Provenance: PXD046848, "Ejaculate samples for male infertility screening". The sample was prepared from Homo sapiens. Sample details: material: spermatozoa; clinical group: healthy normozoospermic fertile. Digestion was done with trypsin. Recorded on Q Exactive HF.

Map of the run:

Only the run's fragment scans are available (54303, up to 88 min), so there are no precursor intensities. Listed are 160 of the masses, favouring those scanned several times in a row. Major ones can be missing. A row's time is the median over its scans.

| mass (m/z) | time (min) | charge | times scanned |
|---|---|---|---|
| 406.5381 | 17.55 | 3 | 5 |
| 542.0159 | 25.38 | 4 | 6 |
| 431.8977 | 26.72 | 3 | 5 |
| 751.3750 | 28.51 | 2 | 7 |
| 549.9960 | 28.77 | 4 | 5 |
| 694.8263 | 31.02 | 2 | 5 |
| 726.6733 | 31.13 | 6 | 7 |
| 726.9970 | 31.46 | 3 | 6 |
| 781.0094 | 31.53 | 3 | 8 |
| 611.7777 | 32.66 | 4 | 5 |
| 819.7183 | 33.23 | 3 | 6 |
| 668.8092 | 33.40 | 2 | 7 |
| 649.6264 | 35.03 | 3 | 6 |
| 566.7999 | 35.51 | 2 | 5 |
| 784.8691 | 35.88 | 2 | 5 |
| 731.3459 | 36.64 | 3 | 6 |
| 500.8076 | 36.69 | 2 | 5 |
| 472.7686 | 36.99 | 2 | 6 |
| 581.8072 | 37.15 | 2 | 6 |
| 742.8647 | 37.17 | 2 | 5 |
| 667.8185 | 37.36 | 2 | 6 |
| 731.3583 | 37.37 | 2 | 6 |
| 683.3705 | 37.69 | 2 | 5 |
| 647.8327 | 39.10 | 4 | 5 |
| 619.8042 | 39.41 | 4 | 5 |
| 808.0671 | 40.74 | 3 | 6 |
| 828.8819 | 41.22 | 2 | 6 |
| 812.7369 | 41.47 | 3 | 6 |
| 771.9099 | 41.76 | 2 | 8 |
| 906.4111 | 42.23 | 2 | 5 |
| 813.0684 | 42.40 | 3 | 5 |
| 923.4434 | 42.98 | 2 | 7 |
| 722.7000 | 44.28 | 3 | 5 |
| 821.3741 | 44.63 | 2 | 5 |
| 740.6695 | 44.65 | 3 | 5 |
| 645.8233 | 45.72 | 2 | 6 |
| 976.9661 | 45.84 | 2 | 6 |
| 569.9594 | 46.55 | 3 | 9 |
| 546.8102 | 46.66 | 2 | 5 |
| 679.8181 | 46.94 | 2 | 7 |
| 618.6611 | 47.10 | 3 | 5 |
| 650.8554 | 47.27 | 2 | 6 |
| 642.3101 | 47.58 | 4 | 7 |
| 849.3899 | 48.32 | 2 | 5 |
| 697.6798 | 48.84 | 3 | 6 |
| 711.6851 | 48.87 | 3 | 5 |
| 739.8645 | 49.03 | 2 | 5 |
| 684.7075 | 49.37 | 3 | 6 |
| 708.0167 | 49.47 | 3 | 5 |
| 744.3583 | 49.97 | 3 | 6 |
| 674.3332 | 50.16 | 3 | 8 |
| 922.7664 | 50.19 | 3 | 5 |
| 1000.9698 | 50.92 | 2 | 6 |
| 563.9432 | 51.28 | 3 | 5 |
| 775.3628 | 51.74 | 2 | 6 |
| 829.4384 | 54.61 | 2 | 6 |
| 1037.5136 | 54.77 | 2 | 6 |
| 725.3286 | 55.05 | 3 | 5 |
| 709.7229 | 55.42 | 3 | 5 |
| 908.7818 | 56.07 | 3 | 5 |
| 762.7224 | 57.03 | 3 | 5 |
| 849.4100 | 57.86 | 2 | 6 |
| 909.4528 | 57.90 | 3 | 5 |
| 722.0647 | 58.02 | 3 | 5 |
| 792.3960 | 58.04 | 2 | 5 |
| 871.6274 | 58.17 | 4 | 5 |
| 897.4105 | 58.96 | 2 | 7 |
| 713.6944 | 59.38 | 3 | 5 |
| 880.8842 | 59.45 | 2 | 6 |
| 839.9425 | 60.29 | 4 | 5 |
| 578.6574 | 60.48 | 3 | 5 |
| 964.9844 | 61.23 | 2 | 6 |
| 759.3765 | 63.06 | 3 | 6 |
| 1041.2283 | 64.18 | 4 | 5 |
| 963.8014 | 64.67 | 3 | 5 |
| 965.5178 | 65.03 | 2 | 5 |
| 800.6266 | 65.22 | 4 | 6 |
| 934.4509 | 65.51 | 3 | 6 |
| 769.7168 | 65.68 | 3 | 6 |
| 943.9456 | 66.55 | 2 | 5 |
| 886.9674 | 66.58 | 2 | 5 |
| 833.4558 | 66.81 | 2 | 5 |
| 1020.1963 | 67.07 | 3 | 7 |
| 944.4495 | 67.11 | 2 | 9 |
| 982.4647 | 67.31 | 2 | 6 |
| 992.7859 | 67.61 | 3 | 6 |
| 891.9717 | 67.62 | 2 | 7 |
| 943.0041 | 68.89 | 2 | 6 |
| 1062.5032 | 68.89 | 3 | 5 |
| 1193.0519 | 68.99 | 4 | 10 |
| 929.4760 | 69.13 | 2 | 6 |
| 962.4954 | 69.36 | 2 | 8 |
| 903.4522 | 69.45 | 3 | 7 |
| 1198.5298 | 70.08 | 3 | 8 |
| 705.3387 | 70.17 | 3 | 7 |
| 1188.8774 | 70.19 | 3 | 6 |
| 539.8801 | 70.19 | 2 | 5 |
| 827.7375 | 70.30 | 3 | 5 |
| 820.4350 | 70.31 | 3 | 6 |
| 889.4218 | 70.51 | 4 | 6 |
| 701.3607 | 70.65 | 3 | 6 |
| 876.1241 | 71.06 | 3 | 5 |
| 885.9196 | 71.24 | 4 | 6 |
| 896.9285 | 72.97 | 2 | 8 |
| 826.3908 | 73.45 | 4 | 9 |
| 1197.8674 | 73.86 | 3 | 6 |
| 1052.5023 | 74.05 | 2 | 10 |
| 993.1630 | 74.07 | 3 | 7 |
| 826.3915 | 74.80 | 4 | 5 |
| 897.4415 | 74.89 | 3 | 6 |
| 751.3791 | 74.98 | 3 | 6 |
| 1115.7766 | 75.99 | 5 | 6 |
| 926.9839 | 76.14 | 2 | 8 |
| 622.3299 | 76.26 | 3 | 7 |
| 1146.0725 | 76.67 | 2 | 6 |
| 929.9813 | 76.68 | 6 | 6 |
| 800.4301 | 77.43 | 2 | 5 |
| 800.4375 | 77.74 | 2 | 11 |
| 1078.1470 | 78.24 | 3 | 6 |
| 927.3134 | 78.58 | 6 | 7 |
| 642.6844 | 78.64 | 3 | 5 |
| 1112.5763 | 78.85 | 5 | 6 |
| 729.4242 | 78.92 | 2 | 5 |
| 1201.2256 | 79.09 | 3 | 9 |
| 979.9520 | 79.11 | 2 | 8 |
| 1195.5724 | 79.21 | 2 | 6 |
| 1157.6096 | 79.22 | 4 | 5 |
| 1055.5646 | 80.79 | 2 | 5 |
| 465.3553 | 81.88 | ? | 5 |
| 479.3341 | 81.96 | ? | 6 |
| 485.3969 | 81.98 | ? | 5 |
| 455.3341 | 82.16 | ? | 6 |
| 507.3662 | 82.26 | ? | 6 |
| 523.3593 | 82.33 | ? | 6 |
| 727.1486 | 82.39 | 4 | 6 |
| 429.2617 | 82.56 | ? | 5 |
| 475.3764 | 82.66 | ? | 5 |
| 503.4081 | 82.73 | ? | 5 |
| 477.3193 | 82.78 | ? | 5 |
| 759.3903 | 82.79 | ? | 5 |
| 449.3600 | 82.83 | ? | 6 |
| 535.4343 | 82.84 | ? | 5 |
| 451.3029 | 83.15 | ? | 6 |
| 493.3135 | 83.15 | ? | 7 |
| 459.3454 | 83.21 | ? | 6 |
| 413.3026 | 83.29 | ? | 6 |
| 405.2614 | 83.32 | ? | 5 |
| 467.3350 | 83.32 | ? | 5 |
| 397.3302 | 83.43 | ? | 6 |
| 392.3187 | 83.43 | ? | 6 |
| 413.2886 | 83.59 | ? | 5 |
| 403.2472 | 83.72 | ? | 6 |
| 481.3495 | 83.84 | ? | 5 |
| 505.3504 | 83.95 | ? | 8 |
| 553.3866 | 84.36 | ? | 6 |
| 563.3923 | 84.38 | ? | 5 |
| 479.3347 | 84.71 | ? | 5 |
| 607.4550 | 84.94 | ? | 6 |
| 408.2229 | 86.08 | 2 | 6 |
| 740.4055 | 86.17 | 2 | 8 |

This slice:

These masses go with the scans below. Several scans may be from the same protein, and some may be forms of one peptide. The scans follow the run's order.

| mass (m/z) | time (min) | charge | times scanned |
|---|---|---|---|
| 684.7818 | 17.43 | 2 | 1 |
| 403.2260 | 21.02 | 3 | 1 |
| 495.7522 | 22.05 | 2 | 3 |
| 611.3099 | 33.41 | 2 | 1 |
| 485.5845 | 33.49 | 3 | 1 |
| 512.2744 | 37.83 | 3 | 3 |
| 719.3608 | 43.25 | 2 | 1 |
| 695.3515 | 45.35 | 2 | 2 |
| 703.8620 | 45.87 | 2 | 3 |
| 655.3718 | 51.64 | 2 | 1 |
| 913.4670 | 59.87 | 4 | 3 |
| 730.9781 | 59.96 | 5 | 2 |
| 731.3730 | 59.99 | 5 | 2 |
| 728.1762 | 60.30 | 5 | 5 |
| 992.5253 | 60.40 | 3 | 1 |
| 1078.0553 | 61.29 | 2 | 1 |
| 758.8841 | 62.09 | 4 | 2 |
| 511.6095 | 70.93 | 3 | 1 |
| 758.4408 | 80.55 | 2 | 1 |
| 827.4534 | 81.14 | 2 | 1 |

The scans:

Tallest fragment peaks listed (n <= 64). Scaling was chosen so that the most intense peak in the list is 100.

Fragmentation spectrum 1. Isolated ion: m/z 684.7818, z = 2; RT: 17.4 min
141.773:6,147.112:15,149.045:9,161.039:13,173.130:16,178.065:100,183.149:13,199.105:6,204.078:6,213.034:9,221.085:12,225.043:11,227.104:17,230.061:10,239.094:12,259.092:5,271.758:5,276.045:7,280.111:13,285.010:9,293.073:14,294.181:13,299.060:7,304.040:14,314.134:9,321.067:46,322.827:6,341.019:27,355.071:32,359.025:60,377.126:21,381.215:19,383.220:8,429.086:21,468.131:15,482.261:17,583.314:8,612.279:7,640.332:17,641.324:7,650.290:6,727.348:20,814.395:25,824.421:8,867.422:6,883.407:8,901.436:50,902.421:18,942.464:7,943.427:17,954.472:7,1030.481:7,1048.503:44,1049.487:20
Shortlist: {"C(+57.02)C(+57.02)FSSSGTTSFK": "99%"}
Peak annotations:
147.11	y1
293.07	a2
294.18	y2
321.07	b2
381.22	y3
468.13	b3
482.26	y4
583.31	y5
640.33	y6
727.35	y7
814.40	y8
883.41	y9-H2O
901.44	y9
1030.48	y10-H2O
1048.50	y10

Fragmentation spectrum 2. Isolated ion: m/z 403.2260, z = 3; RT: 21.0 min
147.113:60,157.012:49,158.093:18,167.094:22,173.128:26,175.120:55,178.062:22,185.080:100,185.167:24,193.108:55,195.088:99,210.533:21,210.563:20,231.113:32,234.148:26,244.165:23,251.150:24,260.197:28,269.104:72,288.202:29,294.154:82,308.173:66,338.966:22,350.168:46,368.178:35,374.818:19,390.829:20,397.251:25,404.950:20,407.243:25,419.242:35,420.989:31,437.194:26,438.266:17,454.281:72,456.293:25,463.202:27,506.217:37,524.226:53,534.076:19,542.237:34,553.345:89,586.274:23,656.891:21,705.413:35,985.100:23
Shortlist: {"HMVSSIVGHLK": "99%"}
Peak annotations:
147.11	y1
260.20	y2
269.10	b2
294.15	internal VGH
308.17	internal GHL
350.17	b3-H2O
368.18	b3
397.25	y3
407.24	internal IVGH
437.19	b4-H2O
454.28	y4
524.23	b5-H2O
542.24	b5
553.35	y5

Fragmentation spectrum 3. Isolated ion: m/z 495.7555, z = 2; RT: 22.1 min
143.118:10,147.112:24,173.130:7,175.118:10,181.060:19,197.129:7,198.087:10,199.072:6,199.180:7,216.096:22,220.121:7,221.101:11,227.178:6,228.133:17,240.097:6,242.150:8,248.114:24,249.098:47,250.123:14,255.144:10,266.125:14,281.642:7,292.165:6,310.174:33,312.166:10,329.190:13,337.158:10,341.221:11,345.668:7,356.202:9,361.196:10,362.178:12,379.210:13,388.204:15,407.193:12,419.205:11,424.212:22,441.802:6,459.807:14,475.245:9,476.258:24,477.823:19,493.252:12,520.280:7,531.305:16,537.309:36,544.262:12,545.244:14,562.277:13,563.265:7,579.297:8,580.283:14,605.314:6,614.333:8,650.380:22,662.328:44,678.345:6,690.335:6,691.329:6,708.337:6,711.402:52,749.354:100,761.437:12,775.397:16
Shortlist: {"AGLSGEFGPR": "99%"}
Peak annotations:
175.12	y1
242.15	b3
255.14	y2-NH3
312.17	y3-NH3
329.19	y3
476.26	y4
605.31	y5
662.33	y6
749.35	y7
Probably co-isolated: QHLGGSQQLLNYK [z=3] - y1 147.11, b2 266.13, y2 310.17, b3 379.21, b5 493.25, b6 580.28, y5 650.38, b7 708.34

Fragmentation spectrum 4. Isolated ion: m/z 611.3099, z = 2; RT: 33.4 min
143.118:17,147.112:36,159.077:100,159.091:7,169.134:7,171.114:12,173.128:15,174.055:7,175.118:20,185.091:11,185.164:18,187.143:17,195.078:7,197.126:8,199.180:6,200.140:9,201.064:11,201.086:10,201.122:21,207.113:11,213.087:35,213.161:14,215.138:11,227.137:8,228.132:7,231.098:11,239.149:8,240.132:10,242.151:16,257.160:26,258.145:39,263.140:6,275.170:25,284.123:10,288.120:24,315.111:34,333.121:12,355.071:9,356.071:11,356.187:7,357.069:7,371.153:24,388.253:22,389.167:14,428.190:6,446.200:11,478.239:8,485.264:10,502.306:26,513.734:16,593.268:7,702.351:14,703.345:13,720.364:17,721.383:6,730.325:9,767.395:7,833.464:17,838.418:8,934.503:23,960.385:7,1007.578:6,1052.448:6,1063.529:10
Shortlist: {"SAETLW(+31.99)NIQK": "90%"}
Peak annotations:
147.11	y1
159.08	b2
159.09	imm(W)
187.14	internal TL-CO
197.13	internal TL-H2O
200.14	internal NI-CO
201.09	internal AE
213.09	internal ET-H2O
215.14	internal TL
228.13	internal NI
231.10	internal ET
242.15	internal IQ
257.16	y2-H2O
258.15	y2-NH3
275.17	y2
288.12	b3
333.12	internal W(+31.99)N
371.15	b4-H2O
388.25	y3
389.17	b4
446.20	internal LW(+31.99)N
485.26	y4-NH3
502.31	y4
703.35	y5-NH3
720.36	y5
833.46	y6
934.50	y7
1063.53	y8

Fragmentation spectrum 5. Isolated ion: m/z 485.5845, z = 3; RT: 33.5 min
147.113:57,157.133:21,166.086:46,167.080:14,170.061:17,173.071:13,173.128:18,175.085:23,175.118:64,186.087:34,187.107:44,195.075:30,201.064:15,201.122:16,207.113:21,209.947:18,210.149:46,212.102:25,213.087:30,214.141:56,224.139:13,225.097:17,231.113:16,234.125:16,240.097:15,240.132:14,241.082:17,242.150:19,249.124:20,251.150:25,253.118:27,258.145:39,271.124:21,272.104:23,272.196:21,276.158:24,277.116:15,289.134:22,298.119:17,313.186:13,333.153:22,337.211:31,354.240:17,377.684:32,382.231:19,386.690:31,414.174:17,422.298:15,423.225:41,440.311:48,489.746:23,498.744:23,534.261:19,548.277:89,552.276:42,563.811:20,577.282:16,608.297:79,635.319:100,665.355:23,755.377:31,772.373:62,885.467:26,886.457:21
Shortlist: {"QEALQLHSPFER": "99%"}
Peak annotations:
175.12	y1
240.10	b2-H2O
241.08	b2-NH3
313.19	internal ALQ
377.68	y6-H2O^2+
386.69	y6^2+
498.74	y8-NH3^2+
548.28	y4
552.28	b5-H2O
563.81	y9^2+
635.32	y5
665.36	b6-H2O
772.37	y6
885.47	y7

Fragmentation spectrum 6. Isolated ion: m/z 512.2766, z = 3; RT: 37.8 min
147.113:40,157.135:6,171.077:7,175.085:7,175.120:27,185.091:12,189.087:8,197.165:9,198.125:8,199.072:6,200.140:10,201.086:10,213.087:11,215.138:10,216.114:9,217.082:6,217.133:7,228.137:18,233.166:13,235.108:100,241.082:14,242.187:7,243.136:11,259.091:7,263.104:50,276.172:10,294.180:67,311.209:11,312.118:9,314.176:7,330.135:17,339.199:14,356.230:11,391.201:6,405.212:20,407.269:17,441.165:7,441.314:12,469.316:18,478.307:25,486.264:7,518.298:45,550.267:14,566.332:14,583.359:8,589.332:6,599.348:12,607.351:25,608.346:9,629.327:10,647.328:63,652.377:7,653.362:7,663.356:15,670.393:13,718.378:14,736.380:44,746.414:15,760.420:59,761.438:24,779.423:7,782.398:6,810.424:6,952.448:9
Shortlist: {"KINLNSEEEALFK": "99%"}
Peak annotations:
147.11	y1
242.19	b2
276.17	y2-H2O
294.18	y2
339.20	b3-NH3
356.23	b3
407.27	y3
469.32	b4
478.31	y4
566.33	b5-NH3
583.36	b5
589.33	y5-H2O
607.35	y5
647.33	y11^2+
652.38	b6-H2O
653.36	b6-NH3
670.39	b6
718.38	y6-H2O
736.38	y6
782.40	b7-NH3
952.45	y8

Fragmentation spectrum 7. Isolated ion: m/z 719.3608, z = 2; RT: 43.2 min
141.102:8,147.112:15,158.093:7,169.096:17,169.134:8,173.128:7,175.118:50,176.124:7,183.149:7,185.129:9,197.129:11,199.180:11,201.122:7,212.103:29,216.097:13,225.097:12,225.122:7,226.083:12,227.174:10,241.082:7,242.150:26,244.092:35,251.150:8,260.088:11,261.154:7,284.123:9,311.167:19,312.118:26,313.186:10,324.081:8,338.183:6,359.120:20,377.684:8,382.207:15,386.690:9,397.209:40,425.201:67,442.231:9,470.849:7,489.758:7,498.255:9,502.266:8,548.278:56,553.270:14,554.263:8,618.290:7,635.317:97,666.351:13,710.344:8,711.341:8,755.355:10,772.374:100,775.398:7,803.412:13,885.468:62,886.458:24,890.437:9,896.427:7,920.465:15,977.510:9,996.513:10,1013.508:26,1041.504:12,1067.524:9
Compared with scan 5, this peptide measures about 17.02 Da lighter. Shared peaks include that scan's y1, y4, y5, y6, y6^2+ and y7.
Shortlist: {"(-17.03)-QEALQLHSPFER": "99%"}
Peak annotations:
158.09	y1-NH3
175.12	y1
185.13	internal AL
225.10	internal HS
241.08	b2
242.15	internal LQ
251.15	internal LH
284.12	a3
312.12	b3
313.19	internal ALQ
338.18	internal LHS
377.68	y6-H2O^2+
386.69	y6^2+
397.21	a4
425.20	b4
442.23	internal EALQ
498.26	y8-H2O^2+
548.28	y4
553.27	b5
618.29	y5-NH3
635.32	y5
666.35	b6
710.34	precursor-H2O^2+
755.36	y6-NH3
772.37	y6
803.41	b7
885.47	y7
890.44	b8
1013.51	y8

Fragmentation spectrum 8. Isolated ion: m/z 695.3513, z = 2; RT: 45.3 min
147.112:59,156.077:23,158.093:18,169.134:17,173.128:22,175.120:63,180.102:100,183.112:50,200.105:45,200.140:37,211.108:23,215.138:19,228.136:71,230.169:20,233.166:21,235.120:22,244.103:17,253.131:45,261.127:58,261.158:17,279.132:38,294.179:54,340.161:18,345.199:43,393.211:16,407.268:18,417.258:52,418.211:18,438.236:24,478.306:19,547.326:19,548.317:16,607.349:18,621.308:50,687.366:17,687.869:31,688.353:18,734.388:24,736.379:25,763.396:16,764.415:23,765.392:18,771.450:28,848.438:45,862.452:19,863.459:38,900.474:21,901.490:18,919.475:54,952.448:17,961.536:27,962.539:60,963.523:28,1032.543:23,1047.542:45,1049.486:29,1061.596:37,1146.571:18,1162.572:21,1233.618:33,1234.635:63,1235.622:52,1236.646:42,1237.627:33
Against scan 6, the neutral mass is about 145.12 Da lighter. Recurring here: that scan's y1, y2, y3, y4 and y5. Shifted by that mass: that scan's b5 to 438.24 (b4 here).
Shortlist: {"INLN(-17.03)SEEEALFK": "70%", "anything else": "30%"}
Peak annotations:
147.11	y1
200.14	a2
211.11	b2-NH3
228.14	b2
294.18	y2
407.27	y3
438.24	b4
478.31	y4
607.35	y5
1049.49	y9
1162.57	y10

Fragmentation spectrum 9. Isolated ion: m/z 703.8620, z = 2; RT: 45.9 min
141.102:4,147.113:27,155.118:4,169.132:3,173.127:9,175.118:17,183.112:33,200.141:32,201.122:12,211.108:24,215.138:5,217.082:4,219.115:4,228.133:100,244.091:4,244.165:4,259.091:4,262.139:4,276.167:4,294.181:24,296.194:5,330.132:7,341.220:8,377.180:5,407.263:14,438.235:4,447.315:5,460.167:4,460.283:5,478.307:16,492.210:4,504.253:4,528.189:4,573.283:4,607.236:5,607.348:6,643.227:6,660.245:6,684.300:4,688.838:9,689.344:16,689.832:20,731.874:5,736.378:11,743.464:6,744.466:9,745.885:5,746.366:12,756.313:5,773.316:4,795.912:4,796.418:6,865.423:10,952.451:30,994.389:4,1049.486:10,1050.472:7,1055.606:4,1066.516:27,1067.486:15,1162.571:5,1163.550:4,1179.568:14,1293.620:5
Against scan 6, this peptide measures about 128.10 Da lighter. Shared peaks include that scan's y1, y2, y3, y4, y5, y6 and y8. Moved by the same mass: that scan's b3 to 228.13 (b2 here), b4 to 341.22 (b3 here).
Shortlist: {"INLNSEEEALFK": "99%"}
Peak annotations:
147.11	y1
200.14	a2
211.11	b2-NH3
217.08	internal SE
228.13	b2
259.09	internal EE
276.17	y2-H2O
294.18	y2
341.22	b3
407.26	y3
438.24	b4-NH3
460.17	internal NSEE
478.31	y4
607.35	y5
736.38	y6
865.42	y7
952.45	y8
1049.49	y9-NH3
1066.52	y9
1162.57	y10-NH3
1179.57	y10
1293.62	y11

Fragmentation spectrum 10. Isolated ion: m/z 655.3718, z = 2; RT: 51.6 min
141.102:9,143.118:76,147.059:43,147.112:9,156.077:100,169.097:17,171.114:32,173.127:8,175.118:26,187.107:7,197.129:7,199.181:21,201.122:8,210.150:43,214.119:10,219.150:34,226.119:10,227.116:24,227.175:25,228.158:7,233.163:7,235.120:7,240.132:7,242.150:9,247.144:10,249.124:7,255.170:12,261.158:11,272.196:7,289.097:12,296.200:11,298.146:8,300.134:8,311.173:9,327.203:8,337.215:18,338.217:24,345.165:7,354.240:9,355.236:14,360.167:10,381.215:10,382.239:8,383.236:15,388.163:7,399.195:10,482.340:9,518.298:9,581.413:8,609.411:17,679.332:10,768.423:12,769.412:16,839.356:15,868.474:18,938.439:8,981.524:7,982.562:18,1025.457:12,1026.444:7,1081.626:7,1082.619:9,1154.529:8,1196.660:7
Shortlist: {"IGASIVTSLSSFK": "90%"}
Peak annotations:
143.12	a2
147.11	y1
171.11	b2
242.15	b3
311.17	b4-H2O
381.22	y3
769.41	y7
868.47	y8
1196.66	y12

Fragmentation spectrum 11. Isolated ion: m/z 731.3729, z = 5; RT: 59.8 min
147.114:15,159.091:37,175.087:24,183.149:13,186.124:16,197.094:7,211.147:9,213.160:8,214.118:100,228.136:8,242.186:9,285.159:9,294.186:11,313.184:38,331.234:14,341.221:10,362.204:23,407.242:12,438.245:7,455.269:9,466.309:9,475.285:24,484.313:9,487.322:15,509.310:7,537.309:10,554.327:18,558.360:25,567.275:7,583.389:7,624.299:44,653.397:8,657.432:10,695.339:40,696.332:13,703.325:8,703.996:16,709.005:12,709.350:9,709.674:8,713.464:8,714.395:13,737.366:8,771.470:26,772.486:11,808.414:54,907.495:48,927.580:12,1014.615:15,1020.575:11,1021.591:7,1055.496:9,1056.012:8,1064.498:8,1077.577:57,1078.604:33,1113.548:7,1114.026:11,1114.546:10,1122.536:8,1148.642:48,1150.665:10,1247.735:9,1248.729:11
Shortlist: none found

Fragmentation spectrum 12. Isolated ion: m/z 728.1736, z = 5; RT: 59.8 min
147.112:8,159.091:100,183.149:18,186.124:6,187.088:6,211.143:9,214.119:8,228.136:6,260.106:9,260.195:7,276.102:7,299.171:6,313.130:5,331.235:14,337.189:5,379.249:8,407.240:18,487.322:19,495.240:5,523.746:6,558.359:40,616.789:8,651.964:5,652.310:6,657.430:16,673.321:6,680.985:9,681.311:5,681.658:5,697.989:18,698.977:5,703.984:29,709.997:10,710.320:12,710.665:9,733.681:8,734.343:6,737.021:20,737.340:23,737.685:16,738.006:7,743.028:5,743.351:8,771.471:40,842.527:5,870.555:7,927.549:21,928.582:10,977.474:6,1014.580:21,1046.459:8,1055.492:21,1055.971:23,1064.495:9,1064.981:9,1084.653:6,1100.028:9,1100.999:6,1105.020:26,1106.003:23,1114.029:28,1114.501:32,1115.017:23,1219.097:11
Shortlist: {"LGVHPTSC(+57.02)HGWIIGEHGDSSVPLWSGVNVAGVALK": "99%"}
Peak annotations:
147.11	y1
159.09	imm(W)
183.15	internal PL-CO
186.12	internal VN-CO
211.14	internal PL
214.12	internal VN
228.14	internal VAG
260.20	y2
299.17	internal AGVA
331.24	y3
379.25	a4
407.24	b4
487.32	y5
495.24	b9^2+
523.75	b10^2+
558.36	y6
616.79	b11^2+
651.96	b18^3+
657.43	y7
673.32	b12^2+
680.99	b19^3+
710.00	b20^3+
743.03	b21^3+
771.47	y8
870.56	y9
927.55	y10
977.47	b18^2+
1014.58	y11
1055.49	b20-H2O^2+
1064.50	b20^2+
1105.02	b21-H2O^2+
1114.03	b21^2+
1219.10	b23^2+

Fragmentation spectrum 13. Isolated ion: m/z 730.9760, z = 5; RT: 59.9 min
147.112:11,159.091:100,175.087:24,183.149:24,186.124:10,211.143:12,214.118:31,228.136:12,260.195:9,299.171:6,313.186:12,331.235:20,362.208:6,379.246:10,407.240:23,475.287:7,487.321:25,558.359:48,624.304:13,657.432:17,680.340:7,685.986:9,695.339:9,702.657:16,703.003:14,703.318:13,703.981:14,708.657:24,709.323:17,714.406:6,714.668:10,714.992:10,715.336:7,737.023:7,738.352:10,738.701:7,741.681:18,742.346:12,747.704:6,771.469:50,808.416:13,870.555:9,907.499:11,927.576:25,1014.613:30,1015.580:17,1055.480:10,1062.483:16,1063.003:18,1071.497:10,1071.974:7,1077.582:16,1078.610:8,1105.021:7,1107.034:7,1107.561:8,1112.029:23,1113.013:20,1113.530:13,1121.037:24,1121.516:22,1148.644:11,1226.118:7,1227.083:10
Shortlist: not identified

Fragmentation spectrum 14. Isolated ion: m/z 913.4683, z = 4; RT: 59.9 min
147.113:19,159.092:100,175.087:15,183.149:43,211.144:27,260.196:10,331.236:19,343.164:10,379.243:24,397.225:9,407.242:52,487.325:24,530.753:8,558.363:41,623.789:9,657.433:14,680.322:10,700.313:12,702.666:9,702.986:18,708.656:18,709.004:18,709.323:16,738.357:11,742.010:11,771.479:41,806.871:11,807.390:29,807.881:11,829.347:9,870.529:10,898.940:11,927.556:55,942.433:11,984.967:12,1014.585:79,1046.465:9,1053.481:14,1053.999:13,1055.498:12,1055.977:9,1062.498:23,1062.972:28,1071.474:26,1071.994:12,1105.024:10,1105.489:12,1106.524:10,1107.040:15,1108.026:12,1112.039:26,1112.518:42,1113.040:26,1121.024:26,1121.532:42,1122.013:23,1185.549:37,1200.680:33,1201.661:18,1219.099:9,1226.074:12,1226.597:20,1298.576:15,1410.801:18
Against scan 12, the neutral mass is about 14.01 Da heavier. Recurring here: scan 12's y2, y3, y5, y6, y7, y8, y10 and y11. Shifted by that mass, divided by the ion's charge: that scan's b10^2+ to 530.75, b11^2+ to 623.79, b12^2+ to 680.32, b21^2+ to 1121.02.
Shortlist: {"LGVHPTSC(+71.04)HGWIIGEHGDSSVPLWSGVNVAGVALK": "65%", "anything else": "35%"}
Peak annotations:
147.11	y1
159.09	imm(W)
183.15	internal PL-CO
211.14	internal PL
260.20	y2
331.24	y3
379.24	a4
397.23	internal PLW
407.24	b4
487.33	y5
530.75	b10^2+
558.36	y6
623.79	b11^2+
657.43	y7
680.32	b12^2+
771.48	y8
870.53	y9
927.56	y10
1014.59	y11
1055.50	b30^3+
1062.50	b20-H2O^2+
1071.47	b20^2+
1112.04	b21-H2O^2+
1121.02	b21^2+
1121.53	b21^2+ 13C
1200.68	y12
1226.07	b23^2+
1410.80	y14

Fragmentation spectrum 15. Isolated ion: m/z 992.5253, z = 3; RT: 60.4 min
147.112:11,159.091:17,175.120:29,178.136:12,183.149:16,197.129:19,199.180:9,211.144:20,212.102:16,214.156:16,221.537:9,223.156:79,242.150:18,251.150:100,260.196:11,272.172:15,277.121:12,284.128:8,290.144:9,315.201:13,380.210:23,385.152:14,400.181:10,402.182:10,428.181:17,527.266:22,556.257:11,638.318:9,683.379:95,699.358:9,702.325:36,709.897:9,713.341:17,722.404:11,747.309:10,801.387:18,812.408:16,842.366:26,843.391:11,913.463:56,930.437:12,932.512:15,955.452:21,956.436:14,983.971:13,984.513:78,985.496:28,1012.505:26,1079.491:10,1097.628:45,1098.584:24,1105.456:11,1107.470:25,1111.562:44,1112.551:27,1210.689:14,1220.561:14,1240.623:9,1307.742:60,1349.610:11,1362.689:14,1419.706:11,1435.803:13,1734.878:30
Shortlist: {"HLFEWELGVKPSDQPLLATEPSLNPR isolated at M+2": "98%"}
Peak annotations:
159.09	imm(W)
175.12	y1
183.15	internal PL-CO
211.14	internal PL
212.10	internal NP
223.16	a2
251.15	b2
272.17	y2
277.12	internal FE
380.21	b3-H2O
428.18	internal PSDQ
527.27	b4
638.32	internal PSDQPL
683.38	y6
709.90	y13-NH3^2+
713.34	b5
913.46	y8
955.45	b7
984.51	y9
1012.51	b8
1111.56	b9
1210.69	y11
1307.74	y12
1435.80	y13
1734.88	y16

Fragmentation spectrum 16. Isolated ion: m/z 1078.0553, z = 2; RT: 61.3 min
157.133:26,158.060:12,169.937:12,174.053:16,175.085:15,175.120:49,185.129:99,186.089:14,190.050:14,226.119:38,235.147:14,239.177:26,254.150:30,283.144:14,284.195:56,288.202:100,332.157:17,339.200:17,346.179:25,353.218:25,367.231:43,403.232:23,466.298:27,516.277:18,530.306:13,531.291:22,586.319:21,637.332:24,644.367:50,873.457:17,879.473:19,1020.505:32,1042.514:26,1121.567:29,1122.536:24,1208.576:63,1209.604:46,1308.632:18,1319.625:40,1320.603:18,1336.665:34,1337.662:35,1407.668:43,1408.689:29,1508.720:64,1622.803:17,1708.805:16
Shortlist: {"LAVIQYNLDQSC(+57.02)LPHDIR": "55%", "anything else": "45%"}
Peak annotations:
157.13	a2
175.12	y1
185.13	b2
284.20	b3
288.20	y2
403.23	y3
637.33	y5

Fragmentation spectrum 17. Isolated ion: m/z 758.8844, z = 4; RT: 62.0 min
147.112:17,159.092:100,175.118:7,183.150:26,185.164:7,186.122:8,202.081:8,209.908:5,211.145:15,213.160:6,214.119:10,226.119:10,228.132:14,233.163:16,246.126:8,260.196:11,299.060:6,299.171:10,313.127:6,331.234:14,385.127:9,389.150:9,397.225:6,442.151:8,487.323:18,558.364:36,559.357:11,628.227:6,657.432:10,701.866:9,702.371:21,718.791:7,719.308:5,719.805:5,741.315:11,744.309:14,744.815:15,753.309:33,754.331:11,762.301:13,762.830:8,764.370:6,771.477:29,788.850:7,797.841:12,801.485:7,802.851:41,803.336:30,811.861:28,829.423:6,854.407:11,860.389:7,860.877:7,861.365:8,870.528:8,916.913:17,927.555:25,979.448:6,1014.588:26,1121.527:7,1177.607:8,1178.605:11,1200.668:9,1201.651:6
Against scan 12, the neutral mass is about 604.32 Da lighter. The peaks in common include that scan's y2, y3, y5, y6, y7, y8, y10 and y11. Shifted by that mass, divided by the ion's charge: that scan's b21^2+ to 811.86 (b15^2+ here).
Shortlist: {"SC(+57.02)HGWIIGEHGDSSVPLWSGVNVAGVALK": "99%"}
Peak annotations:
147.11	y1
159.09	imm(W)
183.15	internal PL-CO
186.12	internal VN-CO
211.15	internal PL
214.12	internal VN
228.13	internal VAG
260.20	y2
299.17	internal AGVA
331.23	y3
385.13	b3
397.23	internal PLW
442.15	b4
487.32	y5
558.36	y6
628.23	b5
657.43	y7
718.79	b13^2+
741.32	b6
753.31	b14-H2O^2+
771.48	y8
802.85	b15-H2O^2+
811.86	b15^2+
854.41	b7
860.39	b16^2+
870.53	y9
916.91	b17^2+
927.56	y10
1014.59	y11
1200.67	y12

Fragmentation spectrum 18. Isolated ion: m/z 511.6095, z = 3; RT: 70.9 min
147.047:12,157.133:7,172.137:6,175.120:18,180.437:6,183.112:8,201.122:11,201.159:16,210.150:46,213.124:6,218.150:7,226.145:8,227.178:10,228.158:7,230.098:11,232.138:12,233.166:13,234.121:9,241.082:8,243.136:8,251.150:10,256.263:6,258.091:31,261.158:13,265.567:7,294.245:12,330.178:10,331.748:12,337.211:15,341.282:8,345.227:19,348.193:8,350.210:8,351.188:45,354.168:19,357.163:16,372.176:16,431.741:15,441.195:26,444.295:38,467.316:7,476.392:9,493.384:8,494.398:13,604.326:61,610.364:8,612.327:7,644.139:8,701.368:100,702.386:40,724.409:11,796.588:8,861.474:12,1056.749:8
Shortlist: {"EELFLSIPC(+57.02)VLGR": "99%"}
Peak annotations:
175.12	y1
183.11	internal LS-H2O
201.12	internal LS
232.14	y2
233.17	internal LF-CO
241.08	b2-H2O
258.09	internal PC(+57.02)
261.16	internal LF
330.18	internal FLS-H2O
345.23	y3
348.19	internal FLS
351.19	y6^2+
354.17	b3-H2O
372.18	b3
444.30	y4
604.33	y5
701.37	y6
702.39	y12^2+

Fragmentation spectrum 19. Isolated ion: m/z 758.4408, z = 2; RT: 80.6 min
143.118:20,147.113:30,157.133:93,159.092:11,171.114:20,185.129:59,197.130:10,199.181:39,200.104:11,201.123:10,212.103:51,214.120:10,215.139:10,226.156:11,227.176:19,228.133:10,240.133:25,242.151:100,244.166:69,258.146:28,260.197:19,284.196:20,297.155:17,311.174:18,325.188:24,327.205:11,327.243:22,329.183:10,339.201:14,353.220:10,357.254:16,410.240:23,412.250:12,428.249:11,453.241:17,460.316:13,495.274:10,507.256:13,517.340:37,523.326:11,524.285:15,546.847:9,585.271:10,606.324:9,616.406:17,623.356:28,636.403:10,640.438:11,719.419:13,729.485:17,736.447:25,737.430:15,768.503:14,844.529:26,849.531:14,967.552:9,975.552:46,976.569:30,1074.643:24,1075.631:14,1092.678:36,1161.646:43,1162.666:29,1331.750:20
Shortlist: {"AIGLSVMDLVGSILK": "99%"}
Peak annotations:
147.11	y1
157.13	a2
185.13	b2
240.13	internal GLS-H2O
242.15	b3
258.15	internal GLS
260.20	y2
284.20	internal IGL
460.32	y4
517.34	y5
523.33	b6-H2O
616.41	y6
729.49	y7
844.53	y8
975.55	y9
1074.64	y10
1161.65	y11
1331.75	y13

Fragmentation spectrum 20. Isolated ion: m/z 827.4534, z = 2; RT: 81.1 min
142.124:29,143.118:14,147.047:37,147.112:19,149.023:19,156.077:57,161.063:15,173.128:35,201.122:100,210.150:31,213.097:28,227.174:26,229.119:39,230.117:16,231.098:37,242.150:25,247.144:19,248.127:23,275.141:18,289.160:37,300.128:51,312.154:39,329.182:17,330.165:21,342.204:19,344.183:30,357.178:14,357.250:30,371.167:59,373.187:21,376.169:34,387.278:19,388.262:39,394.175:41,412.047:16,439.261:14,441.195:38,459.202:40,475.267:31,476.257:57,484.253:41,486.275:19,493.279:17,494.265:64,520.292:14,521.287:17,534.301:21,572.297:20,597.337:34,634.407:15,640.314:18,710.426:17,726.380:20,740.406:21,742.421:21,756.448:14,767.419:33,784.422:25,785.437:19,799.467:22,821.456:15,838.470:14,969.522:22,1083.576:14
Shortlist: {"DITELLMQLLLASGH": "99%"}
Peak annotations:
156.08	y1
201.12	a2
213.10	y2
229.12	b2
300.13	y3
312.15	b3-H2O
329.18	internal LASG
330.17	b3
344.18	internal ITE
371.17	y4
373.19	internal LMQ
441.20	b4-H2O
459.20	b4
476.26	y9-H2O^2+
484.25	y5
486.28	internal LLMQ
572.30	b5
597.34	y6
710.43	y7
821.46	y8-NH3
838.47	y8
969.52	y9

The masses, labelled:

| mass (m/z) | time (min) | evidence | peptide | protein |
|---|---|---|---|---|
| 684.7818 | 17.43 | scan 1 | C(+57.02)C(+57.02)FSSSGTTSFK | FMR1NB |
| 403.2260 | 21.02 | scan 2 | HMVSSIVGHLK | ACTRT2 |
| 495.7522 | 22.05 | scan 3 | AGLSGEFGPR | ACTRT2 |
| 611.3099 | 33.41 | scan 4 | SAETLW(+31.99)NIQK | LDHC |
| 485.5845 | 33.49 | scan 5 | QEALQLHSPFER | ACTRT2 |
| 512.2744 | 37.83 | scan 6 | KINLNSEEEALFK | LDHC |
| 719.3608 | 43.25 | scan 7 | (-17.03)-QEALQLHSPFER | ACTRT2 |
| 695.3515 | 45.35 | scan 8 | INLN(-17.03)SEEEALFK (uncertain) | LDHC, if the peptide is right |
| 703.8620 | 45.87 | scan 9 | INLNSEEEALFK | LDHC |
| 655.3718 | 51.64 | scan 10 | IGASIVTSLSSFK | ACTRT2 |
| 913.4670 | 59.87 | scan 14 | LGVHPTSC(+71.04)HGWIIGEHGDSSVPLWSGVNVAGVALK (uncertain) | LDHC, if the peptide is right |
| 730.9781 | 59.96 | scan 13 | unassigned | - |
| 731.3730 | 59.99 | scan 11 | unassigned | - |
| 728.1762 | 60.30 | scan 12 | LGVHPTSC(+57.02)HGWIIGEHGDSSVPLWSGVNVAGVALK | LDHC |
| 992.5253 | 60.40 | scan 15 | HLFEWELGVKPSDQPLLATEPSLNPR isolated at M+2 | ACTRT2 |
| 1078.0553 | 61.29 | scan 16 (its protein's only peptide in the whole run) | LAVIQYNLDQSC(+57.02)LPHDIR (uncertain) | KLHDC3, if the peptide is right (rests on one peptide) |
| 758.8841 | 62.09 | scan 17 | SC(+57.02)HGWIIGEHGDSSVPLWSGVNVAGVALK | LDHC |
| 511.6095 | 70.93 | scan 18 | EELFLSIPC(+57.02)VLGR | LDHC |
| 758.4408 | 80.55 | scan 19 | AIGLSVMDLVGSILK | LDHC |
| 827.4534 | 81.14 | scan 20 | DITELLMQLLLASGH | ACTRT2 |

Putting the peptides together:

- Scans 2, 3, 5, 7, 10, 15 and 20: 6 peptides of Actin-related protein T2 (ACTRT2, Q8TDY3). These scans cover residues 23-43, 66-77, 92-117, 188-202 and 343-355 of its 377 residues.
- Scans 4, 6, 9, 12, 17, 18 and 19: 7 peptides of L-lactate dehydrogenase C chain (LDHC, P07864). These scans cover residues 178-212, 251-265, 285-297, 305-317 and 319-328 of its 332 residues. Scans 8 and 14 may belong here too.